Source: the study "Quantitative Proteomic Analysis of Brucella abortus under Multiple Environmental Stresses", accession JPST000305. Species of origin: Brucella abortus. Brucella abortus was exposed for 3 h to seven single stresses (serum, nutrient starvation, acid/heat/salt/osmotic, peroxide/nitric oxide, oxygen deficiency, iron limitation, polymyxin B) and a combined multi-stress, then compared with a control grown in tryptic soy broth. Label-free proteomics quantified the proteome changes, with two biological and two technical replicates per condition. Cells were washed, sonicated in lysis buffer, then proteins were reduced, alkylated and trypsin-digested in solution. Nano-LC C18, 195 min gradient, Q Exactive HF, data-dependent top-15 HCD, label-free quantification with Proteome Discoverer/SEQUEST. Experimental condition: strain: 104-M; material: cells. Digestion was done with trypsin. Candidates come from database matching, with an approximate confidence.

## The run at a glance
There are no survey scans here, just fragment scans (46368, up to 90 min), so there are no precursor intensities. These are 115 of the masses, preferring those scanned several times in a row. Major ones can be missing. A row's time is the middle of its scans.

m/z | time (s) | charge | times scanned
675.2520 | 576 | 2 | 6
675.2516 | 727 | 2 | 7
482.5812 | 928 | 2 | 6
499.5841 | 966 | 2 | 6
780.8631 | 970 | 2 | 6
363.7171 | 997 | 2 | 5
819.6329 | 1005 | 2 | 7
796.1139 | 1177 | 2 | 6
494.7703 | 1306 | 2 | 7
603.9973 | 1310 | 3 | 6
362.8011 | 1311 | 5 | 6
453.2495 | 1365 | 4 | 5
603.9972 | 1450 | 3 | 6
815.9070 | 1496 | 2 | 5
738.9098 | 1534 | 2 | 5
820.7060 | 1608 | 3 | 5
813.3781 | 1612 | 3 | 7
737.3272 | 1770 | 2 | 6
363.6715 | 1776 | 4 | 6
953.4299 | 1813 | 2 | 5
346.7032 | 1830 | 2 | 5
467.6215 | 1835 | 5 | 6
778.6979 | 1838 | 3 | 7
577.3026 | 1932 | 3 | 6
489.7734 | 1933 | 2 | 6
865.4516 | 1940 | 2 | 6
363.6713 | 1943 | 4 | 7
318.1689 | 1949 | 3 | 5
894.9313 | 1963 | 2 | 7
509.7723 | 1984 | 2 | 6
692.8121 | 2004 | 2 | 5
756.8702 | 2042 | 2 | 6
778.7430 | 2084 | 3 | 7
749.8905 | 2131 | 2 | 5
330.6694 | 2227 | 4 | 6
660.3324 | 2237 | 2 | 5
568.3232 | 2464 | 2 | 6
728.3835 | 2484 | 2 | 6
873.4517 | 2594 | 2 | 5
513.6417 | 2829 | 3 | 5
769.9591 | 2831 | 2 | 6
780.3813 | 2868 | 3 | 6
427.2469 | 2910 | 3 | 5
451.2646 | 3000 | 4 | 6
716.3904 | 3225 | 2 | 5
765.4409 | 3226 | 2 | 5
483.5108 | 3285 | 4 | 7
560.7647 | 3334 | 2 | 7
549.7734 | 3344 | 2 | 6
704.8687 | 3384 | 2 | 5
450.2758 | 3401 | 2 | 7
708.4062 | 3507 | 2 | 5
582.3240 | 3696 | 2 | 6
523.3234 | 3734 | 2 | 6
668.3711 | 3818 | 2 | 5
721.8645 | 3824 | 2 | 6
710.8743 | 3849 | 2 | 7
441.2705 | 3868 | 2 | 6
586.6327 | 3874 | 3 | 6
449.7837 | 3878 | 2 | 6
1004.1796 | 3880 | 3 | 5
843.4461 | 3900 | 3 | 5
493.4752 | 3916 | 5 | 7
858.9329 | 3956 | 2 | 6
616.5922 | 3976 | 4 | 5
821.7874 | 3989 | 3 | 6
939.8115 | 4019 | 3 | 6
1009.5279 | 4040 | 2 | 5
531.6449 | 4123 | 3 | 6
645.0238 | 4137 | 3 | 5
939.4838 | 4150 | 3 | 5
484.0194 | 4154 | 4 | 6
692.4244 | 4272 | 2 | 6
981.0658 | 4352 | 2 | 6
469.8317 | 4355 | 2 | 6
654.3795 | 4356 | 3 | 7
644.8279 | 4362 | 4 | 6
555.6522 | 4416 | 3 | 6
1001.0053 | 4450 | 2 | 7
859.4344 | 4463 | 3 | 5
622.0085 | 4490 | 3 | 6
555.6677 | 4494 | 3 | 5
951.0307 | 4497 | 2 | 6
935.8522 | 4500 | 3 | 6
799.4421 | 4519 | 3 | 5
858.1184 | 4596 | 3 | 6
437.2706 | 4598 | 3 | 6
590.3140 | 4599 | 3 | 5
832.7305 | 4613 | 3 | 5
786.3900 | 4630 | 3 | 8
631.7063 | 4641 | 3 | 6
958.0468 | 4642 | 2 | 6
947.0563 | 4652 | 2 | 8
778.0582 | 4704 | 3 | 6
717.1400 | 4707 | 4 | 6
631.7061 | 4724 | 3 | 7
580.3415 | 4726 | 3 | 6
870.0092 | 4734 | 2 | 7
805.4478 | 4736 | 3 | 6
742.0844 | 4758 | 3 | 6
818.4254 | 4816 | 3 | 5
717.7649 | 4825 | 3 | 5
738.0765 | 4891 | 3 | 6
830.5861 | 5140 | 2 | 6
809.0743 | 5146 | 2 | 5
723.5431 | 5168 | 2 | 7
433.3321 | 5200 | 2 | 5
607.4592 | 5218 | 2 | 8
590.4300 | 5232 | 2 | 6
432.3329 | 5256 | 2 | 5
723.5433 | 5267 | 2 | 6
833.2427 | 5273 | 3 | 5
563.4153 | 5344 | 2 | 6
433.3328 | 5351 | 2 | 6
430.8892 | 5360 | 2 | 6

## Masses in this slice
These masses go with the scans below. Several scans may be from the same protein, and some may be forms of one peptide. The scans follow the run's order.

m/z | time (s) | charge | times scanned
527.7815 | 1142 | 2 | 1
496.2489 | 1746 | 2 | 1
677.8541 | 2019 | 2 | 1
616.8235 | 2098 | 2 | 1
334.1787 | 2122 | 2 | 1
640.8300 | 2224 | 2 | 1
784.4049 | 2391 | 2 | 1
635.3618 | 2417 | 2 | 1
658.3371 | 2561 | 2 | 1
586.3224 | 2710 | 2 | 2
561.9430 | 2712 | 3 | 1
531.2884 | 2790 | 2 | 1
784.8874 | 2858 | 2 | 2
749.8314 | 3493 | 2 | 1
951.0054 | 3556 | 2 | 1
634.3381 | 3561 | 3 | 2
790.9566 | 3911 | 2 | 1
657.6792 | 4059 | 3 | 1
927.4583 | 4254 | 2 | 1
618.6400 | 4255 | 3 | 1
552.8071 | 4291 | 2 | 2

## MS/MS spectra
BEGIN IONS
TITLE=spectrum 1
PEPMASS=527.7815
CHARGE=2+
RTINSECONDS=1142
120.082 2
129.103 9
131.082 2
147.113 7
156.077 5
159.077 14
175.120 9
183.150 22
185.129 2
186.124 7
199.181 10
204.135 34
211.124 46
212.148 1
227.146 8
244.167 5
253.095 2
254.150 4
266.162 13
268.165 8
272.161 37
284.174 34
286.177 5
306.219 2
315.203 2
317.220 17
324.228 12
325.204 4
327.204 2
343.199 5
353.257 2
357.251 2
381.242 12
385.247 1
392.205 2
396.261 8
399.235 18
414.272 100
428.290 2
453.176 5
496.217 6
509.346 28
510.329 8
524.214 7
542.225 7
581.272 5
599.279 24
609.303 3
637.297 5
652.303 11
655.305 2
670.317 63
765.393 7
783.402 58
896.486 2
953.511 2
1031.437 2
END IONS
Identified fragments:
129.10  y1-H2O
131.08  a2
147.11  y1
159.08  b2
244.17  a3
254.15  b3-H2O
266.16  y2-H2O
272.16  b3
284.17  y2
357.25  a4
385.25  b4
392.21  y7++
453.18  int AEDH
581.27  y5-H2O
599.28  y5
652.30  y6-H2O
670.32  y6
765.39  y7-H2O
783.40  y7
896.49  y8
953.51  y9
Sequence: TGIIAAEDHK, 99%
Source protein: Argininosuccinate lyase (argH, Q57AS3)

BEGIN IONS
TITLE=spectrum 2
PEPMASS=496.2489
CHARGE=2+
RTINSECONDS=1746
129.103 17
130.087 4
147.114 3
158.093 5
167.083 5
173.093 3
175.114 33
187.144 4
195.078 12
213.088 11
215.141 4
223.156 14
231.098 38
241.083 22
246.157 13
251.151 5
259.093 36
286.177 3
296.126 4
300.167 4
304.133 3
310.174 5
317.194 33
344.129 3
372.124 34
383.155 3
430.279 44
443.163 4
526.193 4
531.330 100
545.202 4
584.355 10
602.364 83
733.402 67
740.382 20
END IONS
Identified fragments:
158.09  y1-NH3
173.09  int AT
187.14  int TL-CO
215.14  int TL
231.10  a2
241.08  b2-H2O
246.16  y2
259.09  b2
286.18  int ATL
300.17  y3-NH3
304.13  int MAT
317.19  y3
372.12  b3-H2O
430.28  y4
443.16  b4-H2O
531.33  y5
584.36  y6-H2O
602.36  y6
733.40  y7
Sequence: EEMATLAAR, 99%
Source protein: Myosin-14 (BruAb1_1582, Q57BS7)

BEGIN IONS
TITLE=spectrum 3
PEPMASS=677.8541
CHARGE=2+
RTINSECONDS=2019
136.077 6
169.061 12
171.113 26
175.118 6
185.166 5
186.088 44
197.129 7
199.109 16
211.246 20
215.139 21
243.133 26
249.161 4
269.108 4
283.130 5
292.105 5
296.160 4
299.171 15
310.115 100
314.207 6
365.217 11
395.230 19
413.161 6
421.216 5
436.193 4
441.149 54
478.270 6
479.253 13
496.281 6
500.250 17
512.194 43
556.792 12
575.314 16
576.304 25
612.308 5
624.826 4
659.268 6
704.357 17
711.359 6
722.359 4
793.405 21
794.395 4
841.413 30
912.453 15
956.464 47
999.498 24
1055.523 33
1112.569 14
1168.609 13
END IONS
Identified fragments:
175.12  y1
215.14  a2
243.13  b2
421.22  y7++
496.28  b5-H2O
500.25  y9++
556.79  y10++
575.31  y5
612.31  y11-H2O++
704.36  y6
841.41  y7
912.45  y8
999.50  y9
1112.57  y10
Sequence: IEISAHEAEISR, 99%
Source protein: Myosin-14 (BruAb1_1582, Q57BS7)

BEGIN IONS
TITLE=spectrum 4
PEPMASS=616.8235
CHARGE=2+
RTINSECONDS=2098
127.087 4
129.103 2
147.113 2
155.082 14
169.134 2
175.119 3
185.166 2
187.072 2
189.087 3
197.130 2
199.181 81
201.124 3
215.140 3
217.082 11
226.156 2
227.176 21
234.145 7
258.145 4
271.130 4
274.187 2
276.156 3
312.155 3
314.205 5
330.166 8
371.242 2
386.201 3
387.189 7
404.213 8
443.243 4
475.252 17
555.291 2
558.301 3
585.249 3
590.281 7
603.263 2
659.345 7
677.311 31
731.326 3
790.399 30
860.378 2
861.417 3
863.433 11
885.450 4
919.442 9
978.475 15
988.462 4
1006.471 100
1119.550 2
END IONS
Identified fragments:
129.10  y1-H2O
147.11  y1
187.07  int DA
189.09  int SE-CO
199.18  a2
201.12  int IS
217.08  int SE
227.18  b2
258.15  y2-H2O
276.16  y2
312.16  int ISE-H2O
314.21  b3
330.17  int ISE
386.20  y3-H2O
387.19  y3-NH3
404.21  y3
443.24  b4
475.25  y4
590.28  y5
677.31  y6
790.40  y7
919.44  y8
988.46  y9-H2O
1006.47  y9
1119.55  y10
Sequence: LISELSDAQEK, 99%
Source protein: Myosin-14 (BruAb1_1582, Q57BS7)

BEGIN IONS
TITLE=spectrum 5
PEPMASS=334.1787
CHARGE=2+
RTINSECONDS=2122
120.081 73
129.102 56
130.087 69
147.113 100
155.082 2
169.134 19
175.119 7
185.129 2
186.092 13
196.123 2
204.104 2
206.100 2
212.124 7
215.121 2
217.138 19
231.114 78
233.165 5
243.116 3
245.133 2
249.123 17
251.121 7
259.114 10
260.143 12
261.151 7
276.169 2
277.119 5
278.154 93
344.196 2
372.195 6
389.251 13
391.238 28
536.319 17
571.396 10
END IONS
Identified fragments: -
Sequence: unidentified

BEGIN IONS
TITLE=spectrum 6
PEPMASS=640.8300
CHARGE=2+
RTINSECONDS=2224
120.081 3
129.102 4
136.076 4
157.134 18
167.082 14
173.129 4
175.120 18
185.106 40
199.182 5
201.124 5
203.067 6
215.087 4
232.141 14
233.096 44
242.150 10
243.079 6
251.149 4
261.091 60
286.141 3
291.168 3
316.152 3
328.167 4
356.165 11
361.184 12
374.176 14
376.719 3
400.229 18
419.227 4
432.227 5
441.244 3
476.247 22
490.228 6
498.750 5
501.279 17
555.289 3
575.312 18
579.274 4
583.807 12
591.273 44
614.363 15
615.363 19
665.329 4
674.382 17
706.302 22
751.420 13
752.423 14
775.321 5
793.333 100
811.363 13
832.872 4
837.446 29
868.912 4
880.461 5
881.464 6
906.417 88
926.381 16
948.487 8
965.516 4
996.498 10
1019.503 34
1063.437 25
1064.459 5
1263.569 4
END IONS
Identified fragments:
129.10  y1-H2O
136.08  Y immonium
203.07  b2
291.17  y3
316.15  b3
419.23  y5
476.25  y6
575.31  y7
674.38  y8
837.45  y9
948.49  y10-NH3
965.52  y10
Sequence: SDIQYVVGGAGSK, 90%
Source protein: RbsB-1, ribose ABC transporter (rbsB-1, Q57EI7)
Probably mixed in: LGLDEHLTPQR/2 at m/z 639.85, with y1 175.12, y3 400.23, y4 501.28, y5 614.36, b6 665.33, y6 751.42, y7 880.46

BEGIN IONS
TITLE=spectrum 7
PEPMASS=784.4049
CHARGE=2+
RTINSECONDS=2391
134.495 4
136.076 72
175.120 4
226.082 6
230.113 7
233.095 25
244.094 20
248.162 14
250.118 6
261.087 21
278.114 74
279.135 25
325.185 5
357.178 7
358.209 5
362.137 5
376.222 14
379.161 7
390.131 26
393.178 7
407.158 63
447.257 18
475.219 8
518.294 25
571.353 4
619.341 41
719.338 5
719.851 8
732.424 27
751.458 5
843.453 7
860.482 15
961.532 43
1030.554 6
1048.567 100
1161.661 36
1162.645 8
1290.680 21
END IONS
Identified fragments:
136.08  Y immonium
226.08  int NE-H2O
230.11  int TQ
244.09  int NE
248.16  y2
250.12  a2
261.09  b2-NH3
278.11  b2
357.18  int NEL
358.21  y3-H2O
376.22  y3
379.16  a3
390.13  b3-NH3
407.16  b3
447.26  y4
518.29  y5
619.34  y6
732.42  y7
843.45  y8-NH3
860.48  y8
961.53  y9
1030.55  y10-H2O
1048.57  y10
1161.66  y11
1290.68  y12
Sequence: YNELSTQLTAAQTK, 99%
Source protein: Myosin-14 (BruAb1_1582, Q57BS7)

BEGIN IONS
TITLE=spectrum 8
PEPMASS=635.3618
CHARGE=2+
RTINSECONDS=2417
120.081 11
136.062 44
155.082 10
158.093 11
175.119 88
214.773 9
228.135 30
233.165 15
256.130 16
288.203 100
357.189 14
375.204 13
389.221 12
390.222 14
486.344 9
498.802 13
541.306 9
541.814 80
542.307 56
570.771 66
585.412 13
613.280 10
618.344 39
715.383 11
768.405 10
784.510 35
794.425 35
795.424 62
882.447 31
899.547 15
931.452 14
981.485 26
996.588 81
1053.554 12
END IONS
Identified fragments:
155.08  b2-H2O
158.09  y1-NH3
175.12  y1
256.13  b3-H2O
288.20  y2
486.34  y4
498.80  y9++
585.41  y5
784.51  y7
899.55  y8
996.59  y9
Sequence: ATTPDAQVVVIR, 99%
Source protein: RbsB-1, ribose ABC transporter (rbsB-1, Q57EI7)

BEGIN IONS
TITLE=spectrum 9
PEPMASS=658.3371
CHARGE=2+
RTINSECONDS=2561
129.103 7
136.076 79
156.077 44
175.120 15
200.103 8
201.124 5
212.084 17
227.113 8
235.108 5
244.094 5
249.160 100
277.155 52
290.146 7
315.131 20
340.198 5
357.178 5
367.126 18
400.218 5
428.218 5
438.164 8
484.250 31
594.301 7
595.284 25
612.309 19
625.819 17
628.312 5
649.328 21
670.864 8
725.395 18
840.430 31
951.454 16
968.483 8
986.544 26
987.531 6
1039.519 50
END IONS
Identified fragments:
136.08  Y immonium
156.08  y1
200.10  int AQ
201.12  int SL
227.11  y2
235.11  int YA
244.09  int QD
249.16  a2
277.16  b2
315.13  int AQD
340.20  y3
357.18  int QDI
428.22  int AQDI
484.25  y5
594.30  y6-H2O
595.28  y6-NH3
612.31  y6
649.33  precursor-H2O++
725.40  y7
840.43  y8
951.45  y9-NH3
968.48  y9
1039.52  y10
Sequence: LYAQDIQGSLAH, 99%
Source protein: Argininosuccinate lyase (argH, Q57AS3)

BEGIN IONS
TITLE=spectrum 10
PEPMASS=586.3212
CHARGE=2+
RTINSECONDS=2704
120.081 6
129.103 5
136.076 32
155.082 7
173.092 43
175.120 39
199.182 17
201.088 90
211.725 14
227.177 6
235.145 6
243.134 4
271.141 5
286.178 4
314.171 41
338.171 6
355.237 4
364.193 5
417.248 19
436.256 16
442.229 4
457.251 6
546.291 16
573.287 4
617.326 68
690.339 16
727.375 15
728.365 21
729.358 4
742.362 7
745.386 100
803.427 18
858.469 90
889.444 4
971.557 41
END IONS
Identified fragments:
173.09  a2
175.12  y1
199.18  int IL-CO
201.09  b2
227.18  int IL
243.13  int EI
286.18  a3
314.17  b3
355.24  int ILQ
364.19  y6-H2O++
417.25  y3
442.23  int LQAE
546.29  y4
617.33  y5
727.38  y6-H2O
728.37  y6-NH3
745.39  y6
858.47  y7
971.56  y8
Sequence: AEILQAELER, 99%
Source protein: Myosin-14 (BruAb1_1582, Q57BS7)

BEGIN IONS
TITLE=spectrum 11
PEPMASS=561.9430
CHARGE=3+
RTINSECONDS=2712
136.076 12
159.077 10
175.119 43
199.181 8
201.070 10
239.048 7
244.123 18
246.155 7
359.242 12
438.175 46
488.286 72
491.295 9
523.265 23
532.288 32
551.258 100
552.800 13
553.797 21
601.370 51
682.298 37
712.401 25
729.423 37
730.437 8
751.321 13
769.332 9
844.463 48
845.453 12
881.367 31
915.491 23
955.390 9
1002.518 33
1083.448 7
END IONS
Identified fragments:
159.08  int SA
175.12  y1
246.16  y2
359.24  y3
438.18  b5
488.29  y4
523.27  a6
551.26  b6
601.37  y5
682.30  b7
712.40  y6-NH3
729.42  y6
751.32  b8-H2O
769.33  b8
844.46  y7
915.49  y8
955.39  b10
1002.52  y9
1083.45  b11
Sequence: HGDGALMSADQIEIAR, 99%
Source protein: Myosin-14 (BruAb1_1582, Q57BS7)

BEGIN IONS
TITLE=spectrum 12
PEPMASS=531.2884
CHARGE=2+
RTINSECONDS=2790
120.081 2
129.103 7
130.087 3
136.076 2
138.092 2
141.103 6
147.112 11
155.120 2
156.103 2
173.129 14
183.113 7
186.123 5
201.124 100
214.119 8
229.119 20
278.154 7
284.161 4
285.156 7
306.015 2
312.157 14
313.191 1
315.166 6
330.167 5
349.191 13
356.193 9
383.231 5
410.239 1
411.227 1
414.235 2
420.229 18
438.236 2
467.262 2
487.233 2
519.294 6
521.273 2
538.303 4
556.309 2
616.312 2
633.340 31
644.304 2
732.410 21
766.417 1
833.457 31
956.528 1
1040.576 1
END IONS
Identified fragments:
129.10  y1-H2O
130.09  y1-NH3
147.11  y1
186.12  int VN-CO
201.12  a2
214.12  int VN
229.12  b2
278.15  y2
285.16  int NVA
312.16  b3-H2O
315.17  int TVN
330.17  b3
349.19  y3
356.19  int NVAA
411.23  b4-H2O
414.24  int TVNV
420.23  y4
519.29  y5
616.31  y6-NH3
633.34  y6
732.41  y7
766.42  b8-H2O
833.46  y8
Sequence: DLTVNVAAMK, 99%
Source protein: Argininosuccinate lyase (argH, Q57AS3)

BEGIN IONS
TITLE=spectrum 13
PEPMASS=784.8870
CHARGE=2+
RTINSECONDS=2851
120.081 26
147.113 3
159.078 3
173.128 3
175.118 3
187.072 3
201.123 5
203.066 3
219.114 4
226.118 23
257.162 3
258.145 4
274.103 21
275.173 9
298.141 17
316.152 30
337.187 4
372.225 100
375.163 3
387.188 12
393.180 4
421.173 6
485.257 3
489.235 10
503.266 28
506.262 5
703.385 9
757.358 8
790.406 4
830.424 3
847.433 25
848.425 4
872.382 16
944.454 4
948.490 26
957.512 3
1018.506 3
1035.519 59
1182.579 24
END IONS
Identified fragments:
120.08  F immonium
147.11  y1
159.08  int TG
173.13  a2
187.07  int DA
201.12  b2
203.07  int SD
219.11  int AF
226.12  int PQ
257.16  y2-H2O
258.15  y2-NH3
274.10  int SDA
275.17  y2
298.14  b3-H2O
316.15  b3
372.23  y3
387.19  b4
393.18  int FSTG
421.17  int SDAF
485.26  y4-H2O
503.27  y4
703.39  y6
790.41  y7
847.43  y8
948.49  y9
1035.52  y10
1182.58  y11
Sequence: LSDAFSTGSSIMPQK, 99%
Source protein: Argininosuccinate lyase (argH, Q57AS3)

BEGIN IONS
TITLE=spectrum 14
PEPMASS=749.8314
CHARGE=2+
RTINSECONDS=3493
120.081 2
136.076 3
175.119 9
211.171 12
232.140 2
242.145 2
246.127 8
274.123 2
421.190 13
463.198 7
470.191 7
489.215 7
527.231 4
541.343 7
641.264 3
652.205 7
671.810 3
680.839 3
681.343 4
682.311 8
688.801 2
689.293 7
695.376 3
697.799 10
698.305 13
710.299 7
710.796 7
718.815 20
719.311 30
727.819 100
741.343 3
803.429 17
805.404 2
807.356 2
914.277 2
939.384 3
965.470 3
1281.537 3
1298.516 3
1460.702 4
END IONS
Identified fragments: -
Sequence: no reliable match

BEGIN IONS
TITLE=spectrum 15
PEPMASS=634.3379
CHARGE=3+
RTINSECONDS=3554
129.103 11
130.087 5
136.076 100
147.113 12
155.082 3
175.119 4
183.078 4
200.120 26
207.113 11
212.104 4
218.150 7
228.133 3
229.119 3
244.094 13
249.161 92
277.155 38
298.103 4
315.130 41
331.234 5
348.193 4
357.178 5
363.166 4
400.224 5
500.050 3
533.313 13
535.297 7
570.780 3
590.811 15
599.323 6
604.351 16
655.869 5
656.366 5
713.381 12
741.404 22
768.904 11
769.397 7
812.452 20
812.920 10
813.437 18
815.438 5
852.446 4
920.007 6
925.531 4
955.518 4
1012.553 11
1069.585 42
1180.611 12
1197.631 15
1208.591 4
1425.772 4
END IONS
Compared with scan 9, the neutral mass is about 585.33 Da heavier. Shared peaks include scan 9's b2. Moved by the same mass: that scan's y1 to 741.40 (y7 here), y2 to 812.45 (y8 here), y3 to 925.53 (y9 here), y5 to 1069.59 (y11 here), y6 to 1197.63 (y12 here).
Identified fragments:
129.10  y1-H2O
130.09  y1-NH3
136.08  Y immonium
147.11  y1
218.15  y2
229.12  int DI
244.09  int QD
249.16  a2
277.16  b2
315.13  int AQD
331.23  y3
348.19  b3
357.18  int QDI
363.17  int YAQ
533.31  y5
535.30  y11++
590.81  y12-NH3++
599.32  y12++
604.35  y6
655.87  y13++
656.37  y13++ M+1
713.38  y14++
741.40  y7
768.90  y15-NH3++
812.45  y8
812.92  y16++
925.53  y9
1012.55  y10
1069.59  y11
1180.61  y12-NH3
1197.63  y12
1425.77  y14
Sequence: LYAQDIQGSLAHAAMLAK, 99%
Source protein: Argininosuccinate lyase (argH, Q57AS3)

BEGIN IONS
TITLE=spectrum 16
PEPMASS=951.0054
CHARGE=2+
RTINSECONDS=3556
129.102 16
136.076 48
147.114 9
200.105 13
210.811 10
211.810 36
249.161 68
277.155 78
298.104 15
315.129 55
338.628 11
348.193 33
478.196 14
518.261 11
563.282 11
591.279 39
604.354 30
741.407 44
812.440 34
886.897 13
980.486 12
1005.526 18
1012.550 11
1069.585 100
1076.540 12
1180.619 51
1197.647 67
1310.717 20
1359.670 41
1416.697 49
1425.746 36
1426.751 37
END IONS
Same neutral mass as scan 15, at another charge and at about the same time. Shared peaks include scan 15's y1, y6, y7, y8, y10, y11, y12 and y14.
Identified fragments:
129.10  y1-H2O
136.08  Y immonium
147.11  y1
200.11  int AQ
249.16  a2
277.16  b2
315.13  int AQD
348.19  b3
478.20  int YAQD
563.28  a5
591.28  b5
604.35  y6
741.41  y7
812.44  y8
1012.55  y10
1069.59  y11
1180.62  y12-NH3
1197.65  y12
1310.72  y13
1425.75  y14
1426.75  y14 M+1
Sequence: LYAQDIQGSLAHAAMLAK, 99%
Source protein: Argininosuccinate lyase (argH, Q57AS3)

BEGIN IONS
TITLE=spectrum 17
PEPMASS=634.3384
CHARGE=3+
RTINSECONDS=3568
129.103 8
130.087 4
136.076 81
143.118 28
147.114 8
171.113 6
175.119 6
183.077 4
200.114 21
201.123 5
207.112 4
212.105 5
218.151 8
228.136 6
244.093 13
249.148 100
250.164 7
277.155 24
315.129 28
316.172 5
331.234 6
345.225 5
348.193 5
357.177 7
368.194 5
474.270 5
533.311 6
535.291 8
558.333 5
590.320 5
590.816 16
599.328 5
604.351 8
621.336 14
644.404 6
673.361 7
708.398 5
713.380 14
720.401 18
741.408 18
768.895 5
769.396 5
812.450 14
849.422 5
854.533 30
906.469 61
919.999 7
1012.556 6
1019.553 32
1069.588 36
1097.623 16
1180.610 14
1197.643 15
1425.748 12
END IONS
The same precursor as scan 15 and at about the same time. The peaks in common include scan 15's y8, y10, y11, y11++, y12, y12++, y14 and y14++.
Identified fragments:
129.10  y1-H2O
130.09  y1-NH3
136.08  Y immonium
147.11  y1
201.12  y2-NH3
218.15  y2
244.09  int QD
277.16  b2
315.13  int AQD
316.17  int AML
331.23  y3
348.19  b3
357.18  int QDI
533.31  y5
535.29  y11++
590.32  y12-H2O++
590.82  y12-NH3++
599.33  y12++
604.35  y6
713.38  y14++
741.41  y7
768.90  y15-NH3++
769.40  y15-NH3++ M+1
812.45  y8
1012.56  y10
1069.59  y11
1180.61  y12-NH3
1197.64  y12
1425.75  y14
Sequence: LYAQDIQGSLAHAAMLAK, 99%
Source protein: Argininosuccinate lyase (argH, Q57AS3)
Probably mixed in: GIGGEPIIAELAK/2 at m/z 634.37, with b2 171.11, b3 228.14, y6 644.40, y8 854.53, y11 1097.62

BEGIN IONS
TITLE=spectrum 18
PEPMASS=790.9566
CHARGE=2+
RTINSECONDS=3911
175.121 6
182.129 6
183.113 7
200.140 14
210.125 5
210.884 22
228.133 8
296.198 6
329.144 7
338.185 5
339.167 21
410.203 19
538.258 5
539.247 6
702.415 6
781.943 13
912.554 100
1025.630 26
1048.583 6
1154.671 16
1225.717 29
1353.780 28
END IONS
Identified fragments:
175.12  y1
200.14  a2
210.13  b2-H2O
228.13  b2
329.14  int QAE
338.19  b3-H2O
339.17  b3-NH3
410.20  b4-NH3
538.26  b5-H2O
539.25  b5-NH3
702.42  y6
781.94  precursor-H2O++
912.55  y8
1025.63  y9
1154.67  y10
1225.72  y11
1353.78  y12
Sequence: QVQAELPITLAEIR, 99%
Source protein: Myosin-14 (BruAb1_1582, Q57BS7)

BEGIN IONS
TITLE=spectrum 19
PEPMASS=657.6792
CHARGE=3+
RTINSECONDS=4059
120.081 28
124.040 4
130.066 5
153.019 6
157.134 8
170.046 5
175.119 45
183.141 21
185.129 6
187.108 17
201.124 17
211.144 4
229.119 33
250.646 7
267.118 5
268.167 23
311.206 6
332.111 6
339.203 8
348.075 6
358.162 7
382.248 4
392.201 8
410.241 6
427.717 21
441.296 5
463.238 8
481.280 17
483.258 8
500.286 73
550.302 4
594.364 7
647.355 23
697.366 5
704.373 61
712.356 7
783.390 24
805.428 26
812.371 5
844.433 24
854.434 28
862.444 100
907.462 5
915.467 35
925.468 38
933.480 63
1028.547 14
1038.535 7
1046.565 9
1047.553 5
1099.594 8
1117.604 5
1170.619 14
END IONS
Identified fragments:
120.08  F immonium
157.13  int AL-CO
175.12  y1
185.13  int AL
201.12  a2
211.14  int PL
229.12  b2
250.65  y4++
268.17  int PLG
332.11  int DES
339.20  int PLGA
358.16  b3
410.24  int PLGAA
481.28  int PLGAAA
483.26  y4-NH3
500.29  y4
550.30  y11-H2O++
647.36  y5
704.37  y6
712.36  b7
783.39  b8
805.43  y7
844.43  y8-H2O
854.43  b9
862.44  y8
907.46  b10-H2O
915.47  y9-H2O
925.47  b10
933.48  y9
1028.55  y10-H2O
1046.57  y10
1099.59  y11-H2O
1117.60  y11
1170.62  y12-H2O
Sequence: IDESPLGAAALAGTGFPIDR, 99%
Source protein: Argininosuccinate lyase (argH, Q57AS3)

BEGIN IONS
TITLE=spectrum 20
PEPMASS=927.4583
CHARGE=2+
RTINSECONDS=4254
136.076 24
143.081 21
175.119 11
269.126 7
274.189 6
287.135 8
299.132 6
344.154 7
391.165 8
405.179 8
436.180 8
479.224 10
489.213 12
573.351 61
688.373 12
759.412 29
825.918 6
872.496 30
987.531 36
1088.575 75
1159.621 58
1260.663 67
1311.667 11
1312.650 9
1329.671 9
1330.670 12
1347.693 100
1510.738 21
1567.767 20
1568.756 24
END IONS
Identified fragments:
136.08  Y immonium
143.08  b2
175.12  y1
269.13  b4-H2O
274.19  y2
287.14  b4
344.15  b5
489.21  b6-H2O
573.35  y4
688.37  y5
759.41  y6
872.50  y7
987.53  y8
1088.58  y9
1159.62  y10
1260.66  y11
1329.67  y12-H2O
1330.67  y12-NH3
1347.69  y12
1510.74  y13
1567.77  y14
Sequence: AAGSGYSTATDLADWLVR, 99%
Source protein: Argininosuccinate lyase (argH, Q57AS3)

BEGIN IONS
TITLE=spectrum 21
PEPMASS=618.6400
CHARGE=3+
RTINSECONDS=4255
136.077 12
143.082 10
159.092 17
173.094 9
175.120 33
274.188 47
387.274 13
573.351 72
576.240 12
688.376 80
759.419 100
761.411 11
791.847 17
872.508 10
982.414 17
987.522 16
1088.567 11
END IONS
Same neutral mass as scan 20, in a different charge state and at about the same time. Shared peaks include that scan's y1, y2, y4, y5, y6, y7, y8 and y9.
Identified fragments:
136.08  Y immonium
143.08  b2
159.09  W immonium
173.09  int TA
175.12  y1
274.19  y2
387.27  y3
573.35  y4
576.24  b7-H2O
688.38  y5
759.42  y6
872.51  y7
982.41  b11
987.52  y8
1088.57  y9
Sequence: AAGSGYSTATDLADWLVR, 99%
Source protein: Argininosuccinate lyase (argH, Q57AS3)

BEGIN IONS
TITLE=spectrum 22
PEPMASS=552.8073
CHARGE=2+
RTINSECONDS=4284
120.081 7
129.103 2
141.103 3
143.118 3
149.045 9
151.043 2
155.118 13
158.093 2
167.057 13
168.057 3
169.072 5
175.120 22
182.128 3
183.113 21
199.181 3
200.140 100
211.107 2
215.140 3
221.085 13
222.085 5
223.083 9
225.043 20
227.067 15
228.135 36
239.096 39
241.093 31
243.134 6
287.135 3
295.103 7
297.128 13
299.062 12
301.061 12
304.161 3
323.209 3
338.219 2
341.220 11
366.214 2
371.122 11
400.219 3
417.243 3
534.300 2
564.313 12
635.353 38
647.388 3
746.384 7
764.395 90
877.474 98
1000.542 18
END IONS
Identified fragments:
120.08  F immonium
158.09  y1-NH3
175.12  y1
200.14  a2
211.11  b2-NH3
215.14  int IE-CO
228.14  b2
243.13  int IE
287.14  y2-NH3
304.16  y2
323.21  b3-H2O
341.22  b3
400.22  y3-NH3
417.24  y3
564.31  y4
635.35  y5
746.38  y6-H2O
764.40  y6
877.47  y7
Sequence: NLIEAFLER, 99%
Source protein: Argininosuccinate lyase (argH, Q57AS3)

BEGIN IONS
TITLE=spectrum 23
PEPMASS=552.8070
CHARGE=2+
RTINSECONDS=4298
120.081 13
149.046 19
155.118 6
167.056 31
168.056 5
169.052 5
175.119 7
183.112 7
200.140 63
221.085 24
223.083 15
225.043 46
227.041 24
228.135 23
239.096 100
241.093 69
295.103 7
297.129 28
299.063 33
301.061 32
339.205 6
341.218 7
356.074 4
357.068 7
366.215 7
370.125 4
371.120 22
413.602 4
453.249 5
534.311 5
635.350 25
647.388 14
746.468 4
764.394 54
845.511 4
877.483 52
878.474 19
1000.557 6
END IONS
Same precursor as scan 22 and at about the same time. Shared peaks include that scan's b2, b3, y1, y5, y6 and y7.
Identified fragments:
120.08  F immonium
175.12  y1
200.14  a2
228.14  b2
341.22  b3
635.35  y5
764.39  y6
877.48  y7
Sequence: NLIEAFLER, 98%
Source protein: Argininosuccinate lyase (argH, Q57AS3)

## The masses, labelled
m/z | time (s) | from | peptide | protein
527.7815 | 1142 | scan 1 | TGIIAAEDHK | argH
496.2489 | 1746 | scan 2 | EEMATLAAR | Myosin-14 (Q57BS7)
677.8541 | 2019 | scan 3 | IEISAHEAEISR | Myosin-14 (Q57BS7)
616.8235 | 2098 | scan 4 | LISELSDAQEK | Myosin-14 (Q57BS7)
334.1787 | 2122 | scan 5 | no label | -
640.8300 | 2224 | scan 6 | SDIQYVVGGAGSK | rbsB-1
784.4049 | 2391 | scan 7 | YNELSTQLTAAQTK | Myosin-14 (Q57BS7)
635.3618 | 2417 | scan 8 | ATTPDAQVVVIR | rbsB-1
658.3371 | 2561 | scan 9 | LYAQDIQGSLAH | argH
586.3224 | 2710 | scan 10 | AEILQAELER | Myosin-14 (Q57BS7)
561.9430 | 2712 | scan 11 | HGDGALMSADQIEIAR | Myosin-14 (Q57BS7)
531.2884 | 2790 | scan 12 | DLTVNVAAMK | argH
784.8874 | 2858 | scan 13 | LSDAFSTGSSIMPQK | argH
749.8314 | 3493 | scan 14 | no label | -
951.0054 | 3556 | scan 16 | LYAQDIQGSLAHAAMLAK | argH
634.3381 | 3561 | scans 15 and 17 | LYAQDIQGSLAHAAMLAK | argH
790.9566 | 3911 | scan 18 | QVQAELPITLAEIR | Myosin-14 (Q57BS7)
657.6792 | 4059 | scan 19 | IDESPLGAAALAGTGFPIDR | argH
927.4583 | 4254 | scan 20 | AAGSGYSTATDLADWLVR | argH
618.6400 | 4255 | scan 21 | AAGSGYSTATDLADWLVR | argH
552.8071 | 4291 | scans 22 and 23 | NLIEAFLER | argH

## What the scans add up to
- Scans 1, 9, 12, 13, 15, 16, 17, 19, 20, 21, 22 and 23: 8 peptides of Argininosuccinate lyase (argH, Q57AS3). These scans cover residues 36-63, 140-148, 196-215, 275-289, 354-363 and 365-382 of its 466 residues.
- Scans 2, 3, 4, 7, 10, 11 and 18: 7 peptides of Myosin-14 (BruAb1_1582, Q57BS7). These scans cover residues 37-50, 130-139, 156-167, 186-199, 217-227, 234-249 and 256-264 of its 311 residues.
- Scans 6 and 8: 2 peptides of RbsB-1, ribose ABC transporter (rbsB-1, Q57EI7). These scans cover residues 154-165 and 241-253 of its 320 residues.